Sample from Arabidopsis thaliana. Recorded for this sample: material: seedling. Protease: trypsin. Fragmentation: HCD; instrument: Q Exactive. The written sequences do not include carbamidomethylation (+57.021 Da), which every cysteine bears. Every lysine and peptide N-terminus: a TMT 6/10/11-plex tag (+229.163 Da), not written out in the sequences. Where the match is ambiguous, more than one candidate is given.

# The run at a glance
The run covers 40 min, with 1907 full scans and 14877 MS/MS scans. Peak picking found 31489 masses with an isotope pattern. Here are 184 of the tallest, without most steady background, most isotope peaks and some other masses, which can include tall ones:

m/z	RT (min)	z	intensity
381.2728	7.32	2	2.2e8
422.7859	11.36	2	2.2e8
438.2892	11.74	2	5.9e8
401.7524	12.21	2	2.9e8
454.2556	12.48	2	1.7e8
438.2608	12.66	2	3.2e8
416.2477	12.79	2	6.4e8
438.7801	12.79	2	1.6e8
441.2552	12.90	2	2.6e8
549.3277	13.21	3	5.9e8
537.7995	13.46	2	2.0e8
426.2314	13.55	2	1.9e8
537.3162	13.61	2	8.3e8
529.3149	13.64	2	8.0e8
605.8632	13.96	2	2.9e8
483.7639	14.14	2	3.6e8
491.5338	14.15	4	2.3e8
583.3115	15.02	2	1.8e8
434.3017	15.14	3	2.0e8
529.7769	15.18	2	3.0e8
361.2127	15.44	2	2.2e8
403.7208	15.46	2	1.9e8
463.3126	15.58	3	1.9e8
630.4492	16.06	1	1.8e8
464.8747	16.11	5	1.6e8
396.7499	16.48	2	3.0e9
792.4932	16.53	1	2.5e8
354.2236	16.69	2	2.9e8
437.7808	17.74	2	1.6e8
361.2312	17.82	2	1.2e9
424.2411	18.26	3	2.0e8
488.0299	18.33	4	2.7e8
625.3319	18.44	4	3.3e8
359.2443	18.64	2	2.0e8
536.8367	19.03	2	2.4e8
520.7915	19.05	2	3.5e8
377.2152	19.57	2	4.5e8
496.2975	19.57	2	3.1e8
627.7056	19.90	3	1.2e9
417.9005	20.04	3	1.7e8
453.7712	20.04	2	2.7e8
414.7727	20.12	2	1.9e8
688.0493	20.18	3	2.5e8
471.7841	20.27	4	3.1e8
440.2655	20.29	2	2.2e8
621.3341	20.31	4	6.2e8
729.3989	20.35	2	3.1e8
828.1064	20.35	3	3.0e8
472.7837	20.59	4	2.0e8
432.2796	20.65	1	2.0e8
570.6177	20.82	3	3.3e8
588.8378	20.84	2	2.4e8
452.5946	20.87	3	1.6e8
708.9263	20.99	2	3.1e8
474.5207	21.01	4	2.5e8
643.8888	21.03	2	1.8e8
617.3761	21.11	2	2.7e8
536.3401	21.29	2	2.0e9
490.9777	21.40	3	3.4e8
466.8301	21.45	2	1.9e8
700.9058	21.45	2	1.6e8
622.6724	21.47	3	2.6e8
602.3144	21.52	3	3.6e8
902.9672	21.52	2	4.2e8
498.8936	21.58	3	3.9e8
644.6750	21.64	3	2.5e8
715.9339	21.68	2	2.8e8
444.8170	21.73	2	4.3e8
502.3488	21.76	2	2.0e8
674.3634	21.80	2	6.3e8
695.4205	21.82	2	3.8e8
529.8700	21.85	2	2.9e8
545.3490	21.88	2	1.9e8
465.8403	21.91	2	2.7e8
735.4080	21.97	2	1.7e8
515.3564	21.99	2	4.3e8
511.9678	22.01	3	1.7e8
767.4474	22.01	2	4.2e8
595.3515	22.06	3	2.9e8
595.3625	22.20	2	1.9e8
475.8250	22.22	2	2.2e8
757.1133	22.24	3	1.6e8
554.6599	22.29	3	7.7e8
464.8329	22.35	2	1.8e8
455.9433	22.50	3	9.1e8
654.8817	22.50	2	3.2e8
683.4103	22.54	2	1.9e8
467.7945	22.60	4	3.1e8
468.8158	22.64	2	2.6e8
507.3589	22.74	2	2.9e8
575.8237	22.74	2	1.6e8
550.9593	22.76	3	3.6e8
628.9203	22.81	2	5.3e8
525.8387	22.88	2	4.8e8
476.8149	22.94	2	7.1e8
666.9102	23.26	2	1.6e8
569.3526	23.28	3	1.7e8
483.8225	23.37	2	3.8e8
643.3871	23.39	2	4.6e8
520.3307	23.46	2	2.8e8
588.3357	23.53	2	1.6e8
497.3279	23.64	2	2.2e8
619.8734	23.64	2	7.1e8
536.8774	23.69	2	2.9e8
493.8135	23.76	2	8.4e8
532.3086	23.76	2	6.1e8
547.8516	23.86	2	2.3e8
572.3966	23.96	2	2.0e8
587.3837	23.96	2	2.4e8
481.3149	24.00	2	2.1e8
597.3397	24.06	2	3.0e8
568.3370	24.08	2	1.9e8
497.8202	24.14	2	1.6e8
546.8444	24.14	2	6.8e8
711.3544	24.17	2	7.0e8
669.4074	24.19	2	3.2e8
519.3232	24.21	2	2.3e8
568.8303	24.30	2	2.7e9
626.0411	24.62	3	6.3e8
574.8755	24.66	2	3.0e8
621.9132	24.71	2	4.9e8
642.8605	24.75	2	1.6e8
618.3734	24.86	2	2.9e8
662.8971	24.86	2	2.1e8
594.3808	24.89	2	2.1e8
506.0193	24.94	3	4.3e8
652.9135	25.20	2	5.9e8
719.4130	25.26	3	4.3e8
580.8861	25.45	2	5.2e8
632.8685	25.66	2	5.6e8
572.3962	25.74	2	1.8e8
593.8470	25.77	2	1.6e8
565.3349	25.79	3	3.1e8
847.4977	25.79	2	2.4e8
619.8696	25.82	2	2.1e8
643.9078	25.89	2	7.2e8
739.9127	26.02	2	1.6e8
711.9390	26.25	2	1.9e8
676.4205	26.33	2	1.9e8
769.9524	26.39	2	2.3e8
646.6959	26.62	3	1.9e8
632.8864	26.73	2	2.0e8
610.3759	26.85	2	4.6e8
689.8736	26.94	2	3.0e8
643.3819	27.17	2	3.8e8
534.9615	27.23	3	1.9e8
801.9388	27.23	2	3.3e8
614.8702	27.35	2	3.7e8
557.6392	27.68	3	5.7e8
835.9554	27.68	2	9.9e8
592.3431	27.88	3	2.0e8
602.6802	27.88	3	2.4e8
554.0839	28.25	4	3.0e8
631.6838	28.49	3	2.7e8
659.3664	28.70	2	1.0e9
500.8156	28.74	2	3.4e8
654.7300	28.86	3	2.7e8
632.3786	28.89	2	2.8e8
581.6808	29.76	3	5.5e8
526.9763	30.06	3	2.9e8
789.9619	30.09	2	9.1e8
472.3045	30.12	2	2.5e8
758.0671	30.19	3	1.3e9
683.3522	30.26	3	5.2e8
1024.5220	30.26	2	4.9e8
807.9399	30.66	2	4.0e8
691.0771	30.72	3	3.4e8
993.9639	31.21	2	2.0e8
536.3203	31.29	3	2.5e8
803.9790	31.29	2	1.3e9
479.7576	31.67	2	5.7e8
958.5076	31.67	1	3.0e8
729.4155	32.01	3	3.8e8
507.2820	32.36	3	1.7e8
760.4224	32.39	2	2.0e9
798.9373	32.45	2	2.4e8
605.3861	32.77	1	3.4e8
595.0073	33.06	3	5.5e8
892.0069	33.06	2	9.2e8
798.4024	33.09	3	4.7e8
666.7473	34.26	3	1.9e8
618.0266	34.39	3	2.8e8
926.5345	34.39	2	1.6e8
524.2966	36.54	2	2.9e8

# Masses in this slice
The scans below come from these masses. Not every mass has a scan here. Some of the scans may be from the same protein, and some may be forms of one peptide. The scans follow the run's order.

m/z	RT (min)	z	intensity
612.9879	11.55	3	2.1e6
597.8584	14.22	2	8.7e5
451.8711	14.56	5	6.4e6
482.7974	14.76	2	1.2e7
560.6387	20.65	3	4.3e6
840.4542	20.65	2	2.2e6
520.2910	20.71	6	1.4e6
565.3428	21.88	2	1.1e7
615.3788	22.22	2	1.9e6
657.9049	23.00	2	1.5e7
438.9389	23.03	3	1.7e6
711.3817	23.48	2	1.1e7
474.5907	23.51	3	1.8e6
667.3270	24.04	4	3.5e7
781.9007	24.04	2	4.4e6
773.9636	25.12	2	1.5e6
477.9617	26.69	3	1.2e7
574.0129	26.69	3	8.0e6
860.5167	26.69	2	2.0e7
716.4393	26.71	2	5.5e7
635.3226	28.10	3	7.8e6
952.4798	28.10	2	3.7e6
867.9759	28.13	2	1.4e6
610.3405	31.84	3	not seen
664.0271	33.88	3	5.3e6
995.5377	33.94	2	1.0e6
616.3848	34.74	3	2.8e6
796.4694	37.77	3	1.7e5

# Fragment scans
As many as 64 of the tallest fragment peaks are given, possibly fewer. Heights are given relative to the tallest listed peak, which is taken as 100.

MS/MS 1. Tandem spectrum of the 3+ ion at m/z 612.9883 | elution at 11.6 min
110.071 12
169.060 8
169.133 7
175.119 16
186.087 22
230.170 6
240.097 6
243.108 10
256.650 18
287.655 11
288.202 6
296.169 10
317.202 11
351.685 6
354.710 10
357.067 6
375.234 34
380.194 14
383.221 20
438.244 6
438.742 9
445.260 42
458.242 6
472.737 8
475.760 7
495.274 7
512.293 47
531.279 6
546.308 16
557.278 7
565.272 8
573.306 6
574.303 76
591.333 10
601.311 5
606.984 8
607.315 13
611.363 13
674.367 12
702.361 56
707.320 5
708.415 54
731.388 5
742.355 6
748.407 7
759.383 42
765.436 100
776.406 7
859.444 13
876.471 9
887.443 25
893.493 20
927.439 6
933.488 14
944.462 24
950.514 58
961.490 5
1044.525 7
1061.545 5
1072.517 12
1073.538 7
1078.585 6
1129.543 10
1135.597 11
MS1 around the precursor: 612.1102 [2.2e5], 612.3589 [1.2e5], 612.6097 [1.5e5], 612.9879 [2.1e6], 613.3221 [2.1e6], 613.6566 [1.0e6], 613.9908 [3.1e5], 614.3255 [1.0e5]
Sequences that fit: {"SQEQGQGQGPVHSIR": "almost certain, 99%"}
Assignments: 110.071: Imm-H; 175.119: y1; 186.087: int(QG); 230.170: intact tag; 243.108: int(GQG); 256.650: y4²⁺; 288.202: y2; 317.202: b1; 354.710: y6²⁺; 375.234: y3; 383.221: y7²⁺; 438.244: y8-H2O²⁺; 438.742: y8-NH3²⁺; 445.260: b2; 475.760: y9²⁺; 512.293: y4; 531.279: y10-NH3²⁺; 546.308: a3; 557.278: b3-NH3; 574.303: b3; 606.984: precursor-H2O³⁺; 607.315: precursor-NH3³⁺; 611.363: y5; 674.367: a4; 702.361: b4; 708.415: y6; 731.388: a5; 742.355: b5-NH3; 748.407: y7-NH3; 759.383: b5; 765.436: y7; 859.444: a6; 876.471: y8-NH3; 887.443: b6; 893.493: y8; 927.439: b7-NH3; 933.488: y9-NH3; 944.462: b7; 950.514: y9; 1044.525: a8; 1061.545: y10-NH3; 1072.517: b8; 1129.543: b9; 1135.597: y11

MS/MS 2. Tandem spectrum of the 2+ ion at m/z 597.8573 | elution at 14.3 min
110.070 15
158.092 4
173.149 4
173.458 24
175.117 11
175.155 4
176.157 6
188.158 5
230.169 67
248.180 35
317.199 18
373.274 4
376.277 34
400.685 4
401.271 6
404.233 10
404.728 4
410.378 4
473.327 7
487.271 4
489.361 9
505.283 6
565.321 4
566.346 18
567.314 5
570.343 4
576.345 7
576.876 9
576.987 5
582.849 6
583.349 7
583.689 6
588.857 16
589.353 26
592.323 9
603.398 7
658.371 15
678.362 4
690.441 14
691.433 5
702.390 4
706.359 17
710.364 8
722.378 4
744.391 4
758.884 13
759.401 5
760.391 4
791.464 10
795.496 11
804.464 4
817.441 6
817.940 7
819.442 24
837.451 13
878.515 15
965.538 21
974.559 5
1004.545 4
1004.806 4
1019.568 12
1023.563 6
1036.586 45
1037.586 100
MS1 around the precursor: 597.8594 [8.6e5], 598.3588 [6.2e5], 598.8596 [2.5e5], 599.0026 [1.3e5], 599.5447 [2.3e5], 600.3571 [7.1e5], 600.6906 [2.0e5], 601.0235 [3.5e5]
Sequences that fit: {"SSTSNLK": "more likely than not, 80%"}
Assignments: 230.169: intact tag; 317.199: b1; 376.277: y1; 404.233: b2; 487.271: b3-H2O; 489.361: y2; 505.283: b3; 588.857: precursor-H2O²⁺; 589.353: precursor-NH3²⁺; 592.323: b4; 603.398: y3; 678.362: a5; 690.441: y4; 706.359: b5; 819.442: b6; 878.515: y6

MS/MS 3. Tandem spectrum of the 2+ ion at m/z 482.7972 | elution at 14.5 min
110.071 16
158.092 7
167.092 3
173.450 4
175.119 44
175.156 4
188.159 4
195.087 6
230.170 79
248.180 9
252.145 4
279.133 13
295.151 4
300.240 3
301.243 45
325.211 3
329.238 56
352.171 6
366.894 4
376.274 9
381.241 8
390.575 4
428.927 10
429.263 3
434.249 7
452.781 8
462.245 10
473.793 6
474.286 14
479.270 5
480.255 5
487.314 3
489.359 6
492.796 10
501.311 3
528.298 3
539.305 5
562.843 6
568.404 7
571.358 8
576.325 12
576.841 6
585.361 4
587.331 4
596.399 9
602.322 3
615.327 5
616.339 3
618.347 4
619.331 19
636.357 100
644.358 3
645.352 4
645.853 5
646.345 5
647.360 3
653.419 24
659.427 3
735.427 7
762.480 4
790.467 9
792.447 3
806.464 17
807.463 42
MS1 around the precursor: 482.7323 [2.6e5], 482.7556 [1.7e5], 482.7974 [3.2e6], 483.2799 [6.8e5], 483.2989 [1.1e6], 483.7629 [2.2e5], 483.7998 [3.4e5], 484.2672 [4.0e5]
Sequences that fit: {"VPGIGHR": "highly likely, 95%"}
Assignments: 110.071: Imm-H; 158.092: y1-NH3; 167.092: int(GH-CO); 175.119: y1; 195.087: int(GH); 230.170: intact tag; 295.151: y2-NH3; 301.243: a1; 329.238: b1; 352.171: y3-NH3; 462.245: int(PGIGH); 473.793: precursor-H2O²⁺; 474.286: precursor-NH3²⁺; 539.305: y5; 568.404: a4; 596.399: b4; 619.331: y6-NH3; 636.357: y6; 653.419: b5; 762.480: a6; 790.467: b6

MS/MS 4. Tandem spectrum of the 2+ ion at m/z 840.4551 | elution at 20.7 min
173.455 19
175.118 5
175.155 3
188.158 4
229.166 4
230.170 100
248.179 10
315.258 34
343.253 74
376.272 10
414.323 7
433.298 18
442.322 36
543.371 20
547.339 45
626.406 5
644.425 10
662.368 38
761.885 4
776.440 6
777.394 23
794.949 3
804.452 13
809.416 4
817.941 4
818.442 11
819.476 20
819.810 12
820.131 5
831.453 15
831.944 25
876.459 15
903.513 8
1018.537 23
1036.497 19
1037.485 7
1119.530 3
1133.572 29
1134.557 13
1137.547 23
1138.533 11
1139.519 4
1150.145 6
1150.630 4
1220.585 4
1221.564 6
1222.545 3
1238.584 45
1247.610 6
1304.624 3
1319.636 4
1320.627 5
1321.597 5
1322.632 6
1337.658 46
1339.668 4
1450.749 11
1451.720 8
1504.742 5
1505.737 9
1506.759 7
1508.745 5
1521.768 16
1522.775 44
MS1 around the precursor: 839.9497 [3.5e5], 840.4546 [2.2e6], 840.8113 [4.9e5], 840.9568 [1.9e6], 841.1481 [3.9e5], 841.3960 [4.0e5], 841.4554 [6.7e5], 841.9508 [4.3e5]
Sequences that fit: {"IVTTCVDDNGK": "almost certain, 99%"}
Assignments: 230.170: intact tag; 315.258: a1; 343.253: b1; 376.272: y1; 414.323: a2; 433.298: y2; 442.322: b2; 543.371: b3; 547.339: y3; 626.406: b4-H2O; 644.425: b4; 662.368: y4; 777.394: y5; 804.452: b5; 831.453: precursor-H2O²⁺; 831.944: precursor-NH3²⁺; 876.459: y6; 903.513: b6; 1018.537: b7; 1036.497: y7; 1119.530: y8-H2O; 1133.572: b8; 1137.547: y8; 1220.585: y9-H2O; 1221.564: y9-NH3; 1238.584: y9; 1247.610: b9; 1304.624: b10; 1319.636: y10-H2O; 1320.627: y10-NH3; 1337.658: y10

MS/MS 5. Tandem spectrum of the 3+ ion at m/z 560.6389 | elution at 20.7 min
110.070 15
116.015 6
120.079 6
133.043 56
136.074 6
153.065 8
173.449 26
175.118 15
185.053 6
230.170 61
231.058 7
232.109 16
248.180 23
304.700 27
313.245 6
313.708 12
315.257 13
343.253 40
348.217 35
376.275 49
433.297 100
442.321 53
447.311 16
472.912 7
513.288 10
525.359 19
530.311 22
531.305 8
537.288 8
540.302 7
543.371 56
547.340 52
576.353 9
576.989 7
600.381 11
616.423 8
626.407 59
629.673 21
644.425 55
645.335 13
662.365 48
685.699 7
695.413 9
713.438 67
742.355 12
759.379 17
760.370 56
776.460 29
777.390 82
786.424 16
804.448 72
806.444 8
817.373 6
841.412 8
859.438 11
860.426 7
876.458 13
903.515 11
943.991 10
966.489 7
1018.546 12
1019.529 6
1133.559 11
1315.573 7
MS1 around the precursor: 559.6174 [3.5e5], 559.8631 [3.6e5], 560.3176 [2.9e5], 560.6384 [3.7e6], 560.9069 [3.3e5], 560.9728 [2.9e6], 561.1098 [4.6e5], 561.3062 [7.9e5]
Same neutral mass as scan 4, in a different charge state and at about the same time. Recurring here: scan 4's b7, b8, y1, y2, y3, y4, y5 and y6.
Sequences that fit: {"IVTTCVDDNGK": "almost certain, 99%"}
Assignments: 133.043: Imm-C(cam); 230.170: intact tag; 231.058: int(DD); 315.257: a1; 343.253: b1; 376.275: y1; 433.297: y2; 442.321: b2; 525.359: b3-H2O; 530.311: y3-NH3; 543.371: b3; 547.340: y3; 616.423: a4; 626.407: b4-H2O; 644.425: b4; 645.335: y4-NH3; 662.365: y4; 759.379: y5-H2O; 760.370: y5-NH3; 777.390: y5; 804.448: b5; 859.438: y6-NH3; 876.458: y6; 903.515: b6; 1018.546: b7; 1133.559: b8

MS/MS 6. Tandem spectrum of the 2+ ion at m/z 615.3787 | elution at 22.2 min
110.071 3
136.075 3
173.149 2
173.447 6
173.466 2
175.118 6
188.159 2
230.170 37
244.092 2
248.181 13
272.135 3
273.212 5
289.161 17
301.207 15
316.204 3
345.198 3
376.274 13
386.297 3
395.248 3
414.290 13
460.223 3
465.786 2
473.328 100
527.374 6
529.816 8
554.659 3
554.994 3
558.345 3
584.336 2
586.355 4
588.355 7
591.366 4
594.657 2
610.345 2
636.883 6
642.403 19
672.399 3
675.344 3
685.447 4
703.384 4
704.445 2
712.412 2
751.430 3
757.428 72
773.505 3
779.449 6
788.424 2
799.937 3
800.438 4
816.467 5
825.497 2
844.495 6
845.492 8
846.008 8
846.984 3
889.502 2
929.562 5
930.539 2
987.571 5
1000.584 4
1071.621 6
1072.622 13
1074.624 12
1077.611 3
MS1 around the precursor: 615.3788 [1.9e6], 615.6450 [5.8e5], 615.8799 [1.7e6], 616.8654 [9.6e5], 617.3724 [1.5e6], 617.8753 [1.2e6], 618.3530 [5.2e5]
Sequences that fit: {"ALLDDPK": "almost certain, 99%"}
Assignments: 230.170: intact tag; 273.212: a1; 301.207: b1; 376.274: y1; 386.297: a2; 414.290: b2; 473.328: y2; 527.374: b3; 588.355: y3; 642.403: b4; 703.384: y4; 757.428: b5; 816.467: y5

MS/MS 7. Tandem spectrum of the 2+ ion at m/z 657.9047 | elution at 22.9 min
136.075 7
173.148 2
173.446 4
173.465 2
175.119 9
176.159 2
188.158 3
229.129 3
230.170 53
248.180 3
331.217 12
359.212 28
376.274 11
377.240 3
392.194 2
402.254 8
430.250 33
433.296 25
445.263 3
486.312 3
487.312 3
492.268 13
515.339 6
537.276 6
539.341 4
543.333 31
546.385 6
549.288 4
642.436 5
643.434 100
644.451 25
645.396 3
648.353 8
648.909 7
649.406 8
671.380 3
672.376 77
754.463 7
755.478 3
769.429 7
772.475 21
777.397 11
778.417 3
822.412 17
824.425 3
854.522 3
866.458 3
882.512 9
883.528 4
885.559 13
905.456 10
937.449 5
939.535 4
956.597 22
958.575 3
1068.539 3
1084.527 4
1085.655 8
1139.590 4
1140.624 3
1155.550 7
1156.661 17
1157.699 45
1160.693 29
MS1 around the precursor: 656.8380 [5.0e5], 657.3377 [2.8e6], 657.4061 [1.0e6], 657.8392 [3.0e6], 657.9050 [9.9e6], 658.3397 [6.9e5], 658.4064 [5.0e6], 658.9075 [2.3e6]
Sequences that fit: {"EALEPLGK": "almost certain, 99%"}
Assignments: 230.170: intact tag; 331.217: a1; 359.212: b1; 376.274: y1; 402.254: a2; 430.250: b2; 433.296: y2; 515.339: a3; 543.333: b3; 546.385: y3; 643.434: y4; 672.376: b4; 754.463: y5-H2O; 769.429: b5; 772.475: y5; 854.522: a6; 882.512: b6; 885.559: y6; 939.535: b7; 956.597: y7

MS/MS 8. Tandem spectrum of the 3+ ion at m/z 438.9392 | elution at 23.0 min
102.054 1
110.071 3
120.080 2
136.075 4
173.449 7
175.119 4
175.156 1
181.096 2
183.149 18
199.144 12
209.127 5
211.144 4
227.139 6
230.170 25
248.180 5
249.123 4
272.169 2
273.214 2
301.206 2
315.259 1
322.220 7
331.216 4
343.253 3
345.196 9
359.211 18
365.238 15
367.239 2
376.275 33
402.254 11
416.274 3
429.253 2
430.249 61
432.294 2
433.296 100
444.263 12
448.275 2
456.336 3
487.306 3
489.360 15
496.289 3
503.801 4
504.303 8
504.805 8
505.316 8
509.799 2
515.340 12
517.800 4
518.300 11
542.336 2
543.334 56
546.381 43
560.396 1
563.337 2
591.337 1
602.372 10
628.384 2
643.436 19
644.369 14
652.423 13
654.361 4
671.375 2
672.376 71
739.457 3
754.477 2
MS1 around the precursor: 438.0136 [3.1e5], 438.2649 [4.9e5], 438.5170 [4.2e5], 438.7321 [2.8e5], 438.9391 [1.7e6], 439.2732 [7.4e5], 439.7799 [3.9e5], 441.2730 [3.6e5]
Same neutral mass as scan 7, in a different charge state and at about the same time. Shared peaks include scan 7's b1, b2, b3, b4, y1, y2, y3 and y4.
Sequences that fit: {"EALEPLGK": "almost certain, 99%"}
Assignments: 102.054: Imm-E; 183.149: int(PL-CO); 211.144: int(PL); 230.170: intact tag; 322.220: y4²⁺; 331.216: a1; 359.211: b1; 376.275: y1; 402.254: a2; 416.274: y2-NH3; 430.249: b2; 433.296: y2; 515.340: a3; 543.334: b3; 546.381: y3; 643.436: y4; 654.361: b4-H2O; 672.376: b4

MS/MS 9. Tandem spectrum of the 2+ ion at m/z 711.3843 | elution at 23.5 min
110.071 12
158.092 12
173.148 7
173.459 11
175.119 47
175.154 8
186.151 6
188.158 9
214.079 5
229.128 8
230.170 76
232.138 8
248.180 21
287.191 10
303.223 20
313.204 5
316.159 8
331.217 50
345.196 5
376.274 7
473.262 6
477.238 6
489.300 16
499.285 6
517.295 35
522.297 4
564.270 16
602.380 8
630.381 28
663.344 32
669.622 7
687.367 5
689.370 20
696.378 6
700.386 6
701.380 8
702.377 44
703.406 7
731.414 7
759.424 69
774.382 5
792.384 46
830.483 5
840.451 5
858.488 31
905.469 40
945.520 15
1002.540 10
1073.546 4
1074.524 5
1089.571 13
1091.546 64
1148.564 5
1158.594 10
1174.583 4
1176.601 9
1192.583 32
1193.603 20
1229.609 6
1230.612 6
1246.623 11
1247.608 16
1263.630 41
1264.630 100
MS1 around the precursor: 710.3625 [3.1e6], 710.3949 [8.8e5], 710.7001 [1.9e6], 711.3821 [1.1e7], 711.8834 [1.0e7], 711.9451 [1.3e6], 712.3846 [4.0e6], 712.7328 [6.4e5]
Sequences that fit: {"TWIEVSGSSAR": "almost certain, 99%"}
Assignments: 158.092: y1-NH3; 175.119: y1; 229.128: y2-NH3; 230.170: intact tag; 303.223: a1; 316.159: y3-NH3; 331.217: b1; 477.238: y5; 489.300: a2; 499.285: b2-H2O; 517.295: b2; 564.270: y6; 602.380: a3; 630.381: b3; 663.344: y7; 702.377: precursor-H2O²⁺; 759.424: b4; 774.382: y8-H2O; 792.384: y8; 858.488: b5; 905.469: y9; 945.520: b6; 1002.540: b7; 1073.546: y10-H2O; 1074.524: y10-NH3; 1089.571: b8; 1091.546: y10; 1158.594: b9-H2O; 1176.601: b9

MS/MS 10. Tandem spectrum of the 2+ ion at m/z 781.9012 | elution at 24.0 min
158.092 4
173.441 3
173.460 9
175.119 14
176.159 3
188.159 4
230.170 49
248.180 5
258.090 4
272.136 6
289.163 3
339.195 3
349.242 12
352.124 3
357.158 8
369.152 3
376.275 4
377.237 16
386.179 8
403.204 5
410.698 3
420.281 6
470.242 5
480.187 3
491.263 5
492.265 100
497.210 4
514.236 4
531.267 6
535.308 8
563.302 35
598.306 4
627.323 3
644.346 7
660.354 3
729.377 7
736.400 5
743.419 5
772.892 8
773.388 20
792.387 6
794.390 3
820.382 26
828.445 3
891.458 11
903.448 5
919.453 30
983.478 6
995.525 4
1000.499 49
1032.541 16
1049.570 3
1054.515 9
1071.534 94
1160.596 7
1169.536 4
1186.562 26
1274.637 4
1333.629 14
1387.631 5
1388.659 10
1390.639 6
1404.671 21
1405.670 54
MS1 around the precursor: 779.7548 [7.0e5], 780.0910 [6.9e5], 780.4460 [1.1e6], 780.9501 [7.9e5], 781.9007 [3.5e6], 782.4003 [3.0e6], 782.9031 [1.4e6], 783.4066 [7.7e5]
Sequences that fit: {"FDAPCVLQNNR": "almost certain, 99%"}
Assignments: 158.092: y1-NH3; 175.119: y1; 230.170: intact tag; 258.090: int(PC); 272.136: y2-NH3; 289.163: y2; 349.242: a1; 357.158: int(PCV); 377.237: b1; 386.179: y3-NH3; 403.204: y3; 470.242: int(PCVL); 492.265: b2; 514.236: y4-NH3; 531.267: y4; 535.308: a3; 563.302: b3; 627.323: y5-NH3; 644.346: y5; 660.354: b4; 743.419: y6; 772.892: precursor-H2O²⁺; 773.388: precursor-NH3²⁺; 792.387: a5; 820.382: b5; 891.458: a6; 903.448: y7; 919.453: b6; 983.478: y8-NH3; 1000.499: y8; 1032.541: b7; 1054.515: y9-NH3; 1071.534: y9; 1160.596: b8; 1169.536: y10-NH3; 1186.562: y10; 1274.637: b9

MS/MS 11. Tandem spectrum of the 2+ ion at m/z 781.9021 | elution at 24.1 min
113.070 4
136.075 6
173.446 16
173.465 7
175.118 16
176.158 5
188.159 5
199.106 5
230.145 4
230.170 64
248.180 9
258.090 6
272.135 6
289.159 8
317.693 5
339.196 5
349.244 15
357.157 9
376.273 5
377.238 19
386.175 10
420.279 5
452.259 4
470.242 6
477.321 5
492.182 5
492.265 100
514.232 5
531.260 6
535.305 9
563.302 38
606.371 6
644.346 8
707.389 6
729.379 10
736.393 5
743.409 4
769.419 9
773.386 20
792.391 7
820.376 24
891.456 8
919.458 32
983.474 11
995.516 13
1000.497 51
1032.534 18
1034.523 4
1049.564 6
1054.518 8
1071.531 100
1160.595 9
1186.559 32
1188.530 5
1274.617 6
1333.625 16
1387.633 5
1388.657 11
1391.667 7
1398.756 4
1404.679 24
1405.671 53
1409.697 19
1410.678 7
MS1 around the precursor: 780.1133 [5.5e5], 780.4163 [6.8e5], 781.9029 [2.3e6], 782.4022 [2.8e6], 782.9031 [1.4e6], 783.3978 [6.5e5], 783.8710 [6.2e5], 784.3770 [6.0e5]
Same precursor as scan 10 and at about the same time. The peaks in common include scan 10's y1, y2, y4, y5, y6, y8, y9 and y10.
Sequences that fit: {"FDAPCVLQNNR": "almost certain, 99%"}
Assignments: 175.118: y1; 230.170: intact tag; 258.090: int(PC); 272.135: y2-NH3; 289.159: y2; 349.244: a1; 357.157: int(PCV); 377.238: b1; 386.175: y3-NH3; 470.242: int(PCVL); 492.265: b2; 514.232: y4-NH3; 531.260: y4; 535.305: a3; 563.302: b3; 644.346: y5; 743.409: y6; 773.386: precursor-NH3²⁺; 792.391: a5; 820.376: b5; 891.456: a6; 919.458: b6; 983.474: y8-NH3; 1000.497: y8; 1032.534: b7; 1054.518: y9-NH3; 1071.531: y9; 1160.595: b8; 1186.559: y10

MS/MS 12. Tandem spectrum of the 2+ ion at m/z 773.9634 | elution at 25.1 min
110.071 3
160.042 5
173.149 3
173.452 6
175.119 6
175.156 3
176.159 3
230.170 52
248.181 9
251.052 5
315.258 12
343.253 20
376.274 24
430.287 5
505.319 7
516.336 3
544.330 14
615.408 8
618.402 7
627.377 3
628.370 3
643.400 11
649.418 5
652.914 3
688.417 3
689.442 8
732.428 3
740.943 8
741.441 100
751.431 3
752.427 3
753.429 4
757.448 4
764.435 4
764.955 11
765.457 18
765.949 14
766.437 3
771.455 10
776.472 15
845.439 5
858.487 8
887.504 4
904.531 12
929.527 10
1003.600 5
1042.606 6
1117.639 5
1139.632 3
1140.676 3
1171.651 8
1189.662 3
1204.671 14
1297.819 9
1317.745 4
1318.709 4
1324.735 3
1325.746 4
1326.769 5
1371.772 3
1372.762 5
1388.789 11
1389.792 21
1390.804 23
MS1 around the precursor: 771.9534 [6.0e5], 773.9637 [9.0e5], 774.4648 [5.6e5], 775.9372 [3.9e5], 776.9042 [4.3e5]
Sequences that fit: {"LSNVQSALEK": "almost certain, 99%"}
Assignments: 230.170: intact tag; 315.258: a1; 343.253: b1; 376.274: y1; 430.287: b2; 505.319: y2; 516.336: a3; 544.330: b3; 618.402: y3; 643.400: b4; 689.442: y4; 764.955: precursor-H2O²⁺; 765.457: precursor-NH3²⁺; 771.455: b5; 776.472: y5; 858.487: b6; 887.504: y6-NH3; 904.531: y6; 929.527: b7; 1003.600: y7; 1042.606: b8; 1117.639: y8; 1171.651: b9; 1204.671: y9

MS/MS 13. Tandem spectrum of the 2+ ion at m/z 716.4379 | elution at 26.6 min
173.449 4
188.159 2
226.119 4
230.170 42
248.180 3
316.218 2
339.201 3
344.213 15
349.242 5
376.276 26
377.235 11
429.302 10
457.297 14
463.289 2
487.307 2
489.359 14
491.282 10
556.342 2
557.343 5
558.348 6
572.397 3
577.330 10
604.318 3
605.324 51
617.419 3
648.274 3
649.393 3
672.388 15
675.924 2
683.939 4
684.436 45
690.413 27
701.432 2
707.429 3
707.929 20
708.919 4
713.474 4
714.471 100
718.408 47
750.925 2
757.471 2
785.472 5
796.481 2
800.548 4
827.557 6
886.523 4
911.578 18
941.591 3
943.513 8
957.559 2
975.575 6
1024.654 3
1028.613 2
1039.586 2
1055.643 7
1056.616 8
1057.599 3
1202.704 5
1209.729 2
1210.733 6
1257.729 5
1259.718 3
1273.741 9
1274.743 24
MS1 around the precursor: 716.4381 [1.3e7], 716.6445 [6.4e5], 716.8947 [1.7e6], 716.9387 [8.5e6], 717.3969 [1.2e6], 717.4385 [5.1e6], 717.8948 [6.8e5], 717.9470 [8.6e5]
Sequences that fit: {"FNNIPQIK": "almost certain, 99%"}
Assignments: 226.119: int(PQ); 230.170: intact tag; 339.201: int(IPQ); 349.242: a1; 376.276: y1; 377.235: b1; 463.289: a2; 489.359: y2; 491.282: b2; 577.330: a3; 605.324: b3; 617.419: y3; 690.413: a4; 707.429: precursor-H2O²⁺; 707.929: precursor-NH3²⁺; 714.471: y4; 718.408: b4; 827.557: y5; 941.591: y6; 943.513: b6; 1039.586: b7-NH3; 1055.643: y7
Probable second peptide in the scan: VSAANITATQDI (2+, m/z 716.90): 487.307: b3; 558.348: b4; 672.388: b5; 785.472: b6; 886.523: b7; 957.559: b8

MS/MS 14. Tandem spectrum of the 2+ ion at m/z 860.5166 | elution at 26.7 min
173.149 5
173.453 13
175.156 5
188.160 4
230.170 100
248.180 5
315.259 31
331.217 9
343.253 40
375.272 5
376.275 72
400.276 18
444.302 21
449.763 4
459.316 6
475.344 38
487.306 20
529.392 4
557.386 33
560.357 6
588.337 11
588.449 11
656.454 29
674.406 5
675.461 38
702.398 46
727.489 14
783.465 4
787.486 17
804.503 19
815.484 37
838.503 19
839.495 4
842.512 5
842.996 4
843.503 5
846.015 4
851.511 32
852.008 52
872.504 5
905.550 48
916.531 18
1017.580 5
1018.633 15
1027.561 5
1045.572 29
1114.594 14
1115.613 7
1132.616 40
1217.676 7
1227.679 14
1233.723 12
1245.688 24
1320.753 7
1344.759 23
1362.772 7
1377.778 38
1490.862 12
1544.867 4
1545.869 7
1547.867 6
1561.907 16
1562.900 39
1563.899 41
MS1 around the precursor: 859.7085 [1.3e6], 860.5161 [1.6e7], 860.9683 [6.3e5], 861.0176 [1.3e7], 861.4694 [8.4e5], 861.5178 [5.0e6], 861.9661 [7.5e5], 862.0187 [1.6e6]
Sequences that fit: {"IGSTNITESIVK": "almost certain, 99%"}
Assignments: 230.170: intact tag; 315.259: a1; 343.253: b1; 376.275: y1; 400.276: b2; 459.316: a3; 475.344: y2; 487.306: b3; 674.406: a5; 675.461: y4; 702.398: b5; 787.486: a6; 804.503: y5; 815.484: b6; 851.511: precursor-H2O²⁺; 852.008: precursor-NH3²⁺; 905.550: y6; 916.531: b7; 1017.580: a8; 1018.633: y7; 1027.561: b8-H2O; 1045.572: b8; 1114.594: b9-H2O; 1227.679: b10-H2O; 1233.723: y9; 1245.688: b10; 1320.753: y10; 1344.759: b11; 1377.778: y11

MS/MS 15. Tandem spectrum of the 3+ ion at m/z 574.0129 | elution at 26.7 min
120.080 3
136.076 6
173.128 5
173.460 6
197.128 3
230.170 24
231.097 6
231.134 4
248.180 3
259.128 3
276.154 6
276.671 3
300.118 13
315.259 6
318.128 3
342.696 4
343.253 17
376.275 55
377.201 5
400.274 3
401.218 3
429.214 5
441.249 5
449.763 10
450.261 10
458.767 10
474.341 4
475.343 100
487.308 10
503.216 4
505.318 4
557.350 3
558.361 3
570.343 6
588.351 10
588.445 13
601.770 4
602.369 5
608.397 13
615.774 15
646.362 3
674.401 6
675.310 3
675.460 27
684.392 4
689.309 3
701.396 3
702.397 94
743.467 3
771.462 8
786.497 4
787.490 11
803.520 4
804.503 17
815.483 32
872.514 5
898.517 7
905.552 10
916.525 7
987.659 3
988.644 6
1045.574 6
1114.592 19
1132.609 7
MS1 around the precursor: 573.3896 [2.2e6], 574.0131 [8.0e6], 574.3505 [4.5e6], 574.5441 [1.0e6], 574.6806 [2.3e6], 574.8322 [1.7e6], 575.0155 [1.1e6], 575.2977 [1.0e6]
The same neutral mass as scan 14, in a different charge state and at about the same time. Recurring here: that scan's b6, b7, b8, y1, y2, y4, y5 and y6.
Sequences that fit: {"IGSTNITESIVK": "almost certain, 99%"}
Assignments: 230.170: intact tag; 231.097: int(TE); 300.118: int(TES-H2O); 315.259: a1; 318.128: int(TES); 343.253: b1; 376.275: y1; 400.274: b2; 475.343: y2; 487.308: b3; 570.343: b4-H2O; 588.351: b4; 674.401: a5; 675.460: y4; 684.392: b5-H2O; 702.397: b5; 786.497: y5-H2O; 787.490: a6; 804.503: y5; 815.483: b6; 898.517: b7-H2O; 905.552: y6; 916.525: b7; 1045.574: b8; 1114.592: b9-H2O; 1132.609: b9

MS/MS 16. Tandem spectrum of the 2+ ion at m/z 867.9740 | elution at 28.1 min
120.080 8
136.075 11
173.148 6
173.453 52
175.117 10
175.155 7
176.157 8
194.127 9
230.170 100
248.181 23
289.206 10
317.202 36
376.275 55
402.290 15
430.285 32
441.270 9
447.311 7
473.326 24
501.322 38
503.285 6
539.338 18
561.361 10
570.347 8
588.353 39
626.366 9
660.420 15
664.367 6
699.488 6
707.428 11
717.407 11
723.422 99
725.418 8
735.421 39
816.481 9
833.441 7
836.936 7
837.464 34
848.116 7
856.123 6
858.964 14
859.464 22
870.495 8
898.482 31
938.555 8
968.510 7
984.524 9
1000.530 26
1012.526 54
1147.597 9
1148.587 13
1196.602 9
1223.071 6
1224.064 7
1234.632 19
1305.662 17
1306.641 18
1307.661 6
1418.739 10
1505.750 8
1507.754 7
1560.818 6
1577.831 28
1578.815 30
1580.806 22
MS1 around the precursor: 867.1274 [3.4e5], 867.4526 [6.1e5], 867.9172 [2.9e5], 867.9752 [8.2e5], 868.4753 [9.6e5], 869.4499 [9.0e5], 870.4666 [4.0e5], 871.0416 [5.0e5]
Sequences that fit: {"SIASFYNPSYK": "almost certain, 99%"}
Assignments: 120.080: Imm-F; 136.075: Imm-Y; 230.170: intact tag; 289.206: a1; 317.202: b1; 376.275: y1; 402.290: a2; 430.285: b2; 473.326: a3; 501.322: b3; 539.338: y2; 570.347: b4-H2O; 588.353: b4; 626.366: y3; 707.428: a5; 717.407: b5-H2O; 723.422: y4; 735.421: b5; 837.464: y5; 858.964: precursor-H2O²⁺; 859.464: precursor-NH3²⁺; 870.495: a6; 898.482: b6; 1000.530: y6; 1012.526: b7; 1147.597: y7; 1196.602: b9; 1234.632: y8; 1305.662: y9; 1418.739: y10

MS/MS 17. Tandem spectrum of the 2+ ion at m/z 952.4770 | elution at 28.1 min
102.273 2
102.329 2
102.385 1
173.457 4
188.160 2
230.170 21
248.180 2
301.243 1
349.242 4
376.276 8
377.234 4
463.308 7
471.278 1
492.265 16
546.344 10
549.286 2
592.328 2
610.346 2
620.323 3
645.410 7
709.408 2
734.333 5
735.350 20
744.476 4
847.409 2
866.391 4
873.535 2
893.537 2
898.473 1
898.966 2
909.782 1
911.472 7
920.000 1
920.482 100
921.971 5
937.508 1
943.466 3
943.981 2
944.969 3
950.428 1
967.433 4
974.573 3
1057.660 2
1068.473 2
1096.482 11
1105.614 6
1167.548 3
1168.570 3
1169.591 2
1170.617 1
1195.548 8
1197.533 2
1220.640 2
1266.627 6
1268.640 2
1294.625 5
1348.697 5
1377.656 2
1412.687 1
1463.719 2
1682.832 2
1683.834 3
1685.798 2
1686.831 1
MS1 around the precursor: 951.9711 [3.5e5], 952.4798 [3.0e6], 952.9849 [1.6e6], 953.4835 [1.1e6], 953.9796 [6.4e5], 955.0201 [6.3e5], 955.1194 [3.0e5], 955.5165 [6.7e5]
Sequences that fit: {"FDGADMTEVVM(ox)SK": "almost certain, 99%"}
Assignments: 230.170: intact tag; 349.242: a1; 376.276: y1; 377.234: b1; 463.308: y2; 492.265: b2; 546.344: y3-CH4SO; 549.286: b3; 592.328: y3-H2O; 610.346: y3; 620.323: b4; 645.410: y4-CH4SO; 709.408: y4; 735.350: b5; 744.476: y5-CH4SO; 866.391: b6; 920.482: y6-NH3; 937.508: y6; 943.466: precursor-H2O²⁺; 967.433: b7; 974.573: y7-CH4SO; 1096.482: b8; 1105.614: y8-CH4SO; 1167.548: a9; 1195.548: b9; 1220.640: y9-CH4SO; 1266.627: y9-H2O; 1294.625: b10; 1348.697: y11-CH4SO; 1377.656: b11-CH4SO; 1412.687: y11; 1463.719: y12-CH4SO

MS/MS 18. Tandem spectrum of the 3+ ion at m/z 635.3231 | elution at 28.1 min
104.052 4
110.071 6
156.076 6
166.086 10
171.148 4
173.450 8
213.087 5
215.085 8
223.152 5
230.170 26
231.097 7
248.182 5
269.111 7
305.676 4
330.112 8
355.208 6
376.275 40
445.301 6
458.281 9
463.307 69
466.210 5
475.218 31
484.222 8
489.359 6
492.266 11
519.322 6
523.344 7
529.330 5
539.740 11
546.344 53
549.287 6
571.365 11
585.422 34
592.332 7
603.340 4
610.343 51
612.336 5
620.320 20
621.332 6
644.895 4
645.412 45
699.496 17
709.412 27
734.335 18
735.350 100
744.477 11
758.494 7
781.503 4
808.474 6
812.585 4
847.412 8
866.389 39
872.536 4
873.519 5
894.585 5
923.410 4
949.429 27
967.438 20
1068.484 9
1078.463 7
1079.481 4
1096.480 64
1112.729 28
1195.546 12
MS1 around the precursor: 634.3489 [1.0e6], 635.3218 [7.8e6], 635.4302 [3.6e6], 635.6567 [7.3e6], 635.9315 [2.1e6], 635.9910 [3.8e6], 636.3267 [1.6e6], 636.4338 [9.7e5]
Same neutral mass as scan 17, in a different charge state and at about the same time. Recurring here: that scan's b6, b7, b8, b9, y1, y2, y3 and y4.
Sequences that fit: {"FDGADMTEVVM(ox)SK": "almost certain, 99%"}
Assignments: 104.052: Imm-M; 213.087: int(TE-H2O); 223.152: y2-H2O²⁺; 230.170: intact tag; 231.097: int(TE); 305.676: y3²⁺; 355.208: y4²⁺; 376.275: y1; 445.301: y2-H2O; 463.307: y2; 475.218: int(EVVM(ox)); 492.266: b2; 546.344: y3-CH4SO; 549.287: b3; 592.332: y3-H2O; 610.343: y3; 620.320: b4; 645.412: y4-CH4SO; 709.412: y4; 735.350: b5; 744.477: y5-CH4SO; 808.474: y5; 866.389: b6; 873.519: y6-CH4SO; 949.429: b7-H2O; 967.438: b7; 1068.484: a8; 1078.463: b8-H2O; 1096.480: b8; 1195.546: b9

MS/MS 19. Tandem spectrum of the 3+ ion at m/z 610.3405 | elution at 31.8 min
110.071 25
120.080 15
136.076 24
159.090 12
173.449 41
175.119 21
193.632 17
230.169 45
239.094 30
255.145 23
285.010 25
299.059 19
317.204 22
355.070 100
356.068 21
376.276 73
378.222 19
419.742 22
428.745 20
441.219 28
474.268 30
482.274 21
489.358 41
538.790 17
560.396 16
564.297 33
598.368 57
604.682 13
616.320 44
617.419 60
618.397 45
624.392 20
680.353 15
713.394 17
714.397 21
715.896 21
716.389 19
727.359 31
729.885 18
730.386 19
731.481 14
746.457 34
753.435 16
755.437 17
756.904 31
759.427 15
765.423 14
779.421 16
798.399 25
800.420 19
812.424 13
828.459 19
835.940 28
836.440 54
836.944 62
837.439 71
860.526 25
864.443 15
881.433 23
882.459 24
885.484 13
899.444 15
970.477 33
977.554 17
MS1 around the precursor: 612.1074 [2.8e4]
Sequences that fit: {"GYNYATALEGALK": "highly likely, 90%"}
Assignments: 136.076: Imm-Y; 230.169: intact tag; 376.276: y1; 489.358: y2; 560.396: y3; 564.297: b3; 617.419: y4; 727.359: b4; 746.457: y5; 798.399: b5; 881.433: b6-H2O; 899.444: b6; 970.477: b7

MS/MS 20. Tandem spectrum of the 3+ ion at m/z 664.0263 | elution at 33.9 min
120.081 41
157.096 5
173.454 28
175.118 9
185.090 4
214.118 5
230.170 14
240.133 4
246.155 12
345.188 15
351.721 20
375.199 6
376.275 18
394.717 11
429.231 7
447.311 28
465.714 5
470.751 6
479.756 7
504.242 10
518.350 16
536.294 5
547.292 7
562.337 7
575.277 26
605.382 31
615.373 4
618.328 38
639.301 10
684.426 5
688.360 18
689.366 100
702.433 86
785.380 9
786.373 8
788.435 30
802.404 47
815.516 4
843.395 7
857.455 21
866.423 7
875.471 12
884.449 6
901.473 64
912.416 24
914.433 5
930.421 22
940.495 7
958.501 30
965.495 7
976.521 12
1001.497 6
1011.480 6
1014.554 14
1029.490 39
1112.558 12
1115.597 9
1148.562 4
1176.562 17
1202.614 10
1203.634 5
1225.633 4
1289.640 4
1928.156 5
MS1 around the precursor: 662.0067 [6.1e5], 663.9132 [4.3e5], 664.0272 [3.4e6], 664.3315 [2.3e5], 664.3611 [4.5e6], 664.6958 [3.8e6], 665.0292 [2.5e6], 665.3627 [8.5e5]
Sequences that fit: {"TESAAVSTIVNLAEEAR": "almost certain, 99%"}
Assignments: 175.118: y1; 214.118: int(VN); 230.170: intact tag; 246.155: y2; 375.199: y3; 504.242: y4; 547.292: b3; 575.277: y5; 618.328: b4; 688.360: y6; 689.366: b5; 785.380: y7-NH3; 788.435: b6; 802.404: y7; 857.455: b7-H2O; 875.471: b7; 884.449: y8-NH3; 901.473: y8; 958.501: b8-H2O; 976.521: b8; 1014.554: y9; 1115.597: y10

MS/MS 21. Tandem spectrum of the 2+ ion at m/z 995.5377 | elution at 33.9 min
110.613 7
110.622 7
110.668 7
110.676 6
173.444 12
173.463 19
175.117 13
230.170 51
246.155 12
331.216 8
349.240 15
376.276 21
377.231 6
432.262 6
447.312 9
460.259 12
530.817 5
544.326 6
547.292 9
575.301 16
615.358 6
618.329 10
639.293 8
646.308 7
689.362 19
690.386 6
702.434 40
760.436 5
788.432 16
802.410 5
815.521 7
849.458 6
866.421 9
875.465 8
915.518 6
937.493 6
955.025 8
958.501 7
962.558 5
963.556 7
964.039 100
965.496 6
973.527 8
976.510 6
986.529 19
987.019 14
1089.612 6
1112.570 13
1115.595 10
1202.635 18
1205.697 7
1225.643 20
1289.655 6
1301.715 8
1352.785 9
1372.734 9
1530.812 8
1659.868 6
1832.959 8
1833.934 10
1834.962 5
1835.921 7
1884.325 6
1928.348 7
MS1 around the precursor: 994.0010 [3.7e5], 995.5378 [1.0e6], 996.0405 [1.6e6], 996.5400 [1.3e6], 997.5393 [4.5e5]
Same neutral mass as scan 20, in a different charge state and at about the same time. The peaks in common include that scan's b5, b6, b7, b8, y1, y2, y7 and y10.
Sequences that fit: {"TESAAVSTIVNLAEEAR": "almost certain, 99%"}
Assignments: 175.117: y1; 230.170: intact tag; 246.155: y2; 331.216: b1; 432.262: a2; 460.259: b2; 547.292: b3; 618.329: b4; 689.362: b5; 760.436: a6; 788.432: b6; 802.410: y7; 875.465: b7; 958.501: b8-H2O; 976.510: b8; 986.529: precursor-H2O²⁺; 987.019: precursor-NH3²⁺; 1089.612: b9; 1115.595: y10; 1202.635: y11; 1301.715: y12; 1372.734: y13; 1530.812: y15; 1659.868: y16

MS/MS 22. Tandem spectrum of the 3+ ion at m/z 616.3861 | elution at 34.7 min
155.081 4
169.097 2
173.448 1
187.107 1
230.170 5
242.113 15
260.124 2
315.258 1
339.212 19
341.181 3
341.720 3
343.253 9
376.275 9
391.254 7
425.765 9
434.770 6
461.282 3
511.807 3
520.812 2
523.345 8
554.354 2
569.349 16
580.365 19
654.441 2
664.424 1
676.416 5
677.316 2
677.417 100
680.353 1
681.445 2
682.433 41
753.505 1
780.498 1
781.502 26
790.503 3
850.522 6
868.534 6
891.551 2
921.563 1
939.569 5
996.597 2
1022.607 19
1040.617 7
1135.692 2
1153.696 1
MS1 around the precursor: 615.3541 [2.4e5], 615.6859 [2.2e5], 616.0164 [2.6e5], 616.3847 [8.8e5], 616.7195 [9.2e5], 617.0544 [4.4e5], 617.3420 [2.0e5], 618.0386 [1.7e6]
Sequences that fit: not identified

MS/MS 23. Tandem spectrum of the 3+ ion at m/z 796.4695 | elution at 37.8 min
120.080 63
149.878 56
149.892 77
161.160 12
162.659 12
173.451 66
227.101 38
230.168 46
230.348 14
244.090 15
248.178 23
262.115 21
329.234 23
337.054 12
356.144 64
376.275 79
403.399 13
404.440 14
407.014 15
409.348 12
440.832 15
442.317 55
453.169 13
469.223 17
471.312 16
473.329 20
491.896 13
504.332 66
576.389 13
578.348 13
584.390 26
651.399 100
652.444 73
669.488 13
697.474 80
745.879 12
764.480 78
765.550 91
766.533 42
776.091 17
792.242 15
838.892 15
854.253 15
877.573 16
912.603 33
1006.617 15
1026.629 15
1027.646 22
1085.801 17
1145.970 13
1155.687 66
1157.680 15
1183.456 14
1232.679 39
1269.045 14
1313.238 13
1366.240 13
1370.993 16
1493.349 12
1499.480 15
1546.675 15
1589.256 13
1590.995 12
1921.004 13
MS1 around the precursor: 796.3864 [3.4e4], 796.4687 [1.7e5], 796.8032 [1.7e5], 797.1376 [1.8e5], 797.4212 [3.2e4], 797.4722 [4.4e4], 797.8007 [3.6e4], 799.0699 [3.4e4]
Sequences that fit: {"VIPLIFNEPEEILFQK": "almost certain, 99%"}
Assignments: 120.080: Imm-F; 230.168: intact tag; 329.234: b1; 356.144: int(EPE); 376.275: y1; 442.317: b2; 469.223: int(PEEI); 504.332: y2; 651.399: y3; 652.444: b4; 764.480: y4; 765.550: b5; 877.573: y5; 912.603: b6; 1006.617: y6; 1026.629: b7; 1155.687: b8; 1232.679: y8

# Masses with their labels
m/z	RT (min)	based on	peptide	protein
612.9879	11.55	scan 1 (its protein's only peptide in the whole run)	SQEQGQGQGPVHSIR	CER26 (rests on one peptide)
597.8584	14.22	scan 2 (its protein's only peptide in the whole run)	SSTSNLK (uncertain)	CAND1, if the peptide is right (rests on one peptide)
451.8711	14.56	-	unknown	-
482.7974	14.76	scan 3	VPGIGHR	ACLB-1 (or a close relative)
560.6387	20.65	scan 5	IVTTCVDDNGK	GGH2
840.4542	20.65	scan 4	IVTTCVDDNGK	GGH2
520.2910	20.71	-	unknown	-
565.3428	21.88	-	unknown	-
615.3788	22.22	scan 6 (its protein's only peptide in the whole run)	ALLDDPK	APX5 (rests on one peptide)
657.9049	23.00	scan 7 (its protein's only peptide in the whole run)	EALEPLGK	ISS1 (rests on one peptide)
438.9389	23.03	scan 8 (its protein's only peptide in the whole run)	EALEPLGK	ISS1 (rests on one peptide)
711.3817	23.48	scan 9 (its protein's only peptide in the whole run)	TWIEVSGSSAR	Translocon Sec61/SecY plug domain-containing protein (A0A654EF34) (rests on one peptide)
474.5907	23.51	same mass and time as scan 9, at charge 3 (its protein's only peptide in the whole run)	TWIEVSGSSAR	Translocon Sec61/SecY plug domain-containing protein (A0A654EF34) (rests on one peptide)
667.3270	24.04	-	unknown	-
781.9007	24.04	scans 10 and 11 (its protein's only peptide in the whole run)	FDAPCVLQNNR	TIC55 (rests on one peptide)
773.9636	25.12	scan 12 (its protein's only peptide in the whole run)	LSNVQSALEK	RH51 (rests on one peptide)
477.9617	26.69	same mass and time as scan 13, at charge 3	FNNIPQIK	ACLB-1 (or a close relative)
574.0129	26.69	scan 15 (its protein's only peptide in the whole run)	IGSTNITESIVK	rps8 (rests on one peptide)
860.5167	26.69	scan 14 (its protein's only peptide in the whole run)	IGSTNITESIVK	rps8 (rests on one peptide)
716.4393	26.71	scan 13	FNNIPQIK	ACLB-1 (or a close relative)
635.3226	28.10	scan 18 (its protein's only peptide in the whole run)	FDGADMTEVVM(ox)SK	TL17 (rests on one peptide)
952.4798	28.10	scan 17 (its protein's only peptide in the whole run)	FDGADMTEVVM(ox)SK	TL17 (rests on one peptide)
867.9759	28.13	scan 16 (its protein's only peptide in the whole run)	SIASFYNPSYK	At1g77330 (rests on one peptide)
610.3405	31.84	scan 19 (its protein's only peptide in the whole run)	GYNYATALEGALK	GFAT1 (rests on one peptide)
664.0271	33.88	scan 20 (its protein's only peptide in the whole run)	TESAAVSTIVNLAEEAR	ADNT1 (rests on one peptide)
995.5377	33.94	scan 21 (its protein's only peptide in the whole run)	TESAAVSTIVNLAEEAR	ADNT1 (rests on one peptide)
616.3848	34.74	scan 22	unknown	-
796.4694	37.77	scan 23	VIPLIFNEPEEILFQK	GGH2

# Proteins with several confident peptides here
- Scans 3 and 13: 2 peptides of ATP-citrate synthase beta chain protein 1 (ACLB-1, Q9C522). These scans cover residues 217-224 and 483-489 of its 608 residues. Each could also come from a close relative.
- Scans 4, 5 and 23: 2 peptides of Gamma-glutamyl hydrolase 2 (GGH2, O65355). These scans cover residues 94-109 and 239-249 of its 347 residues.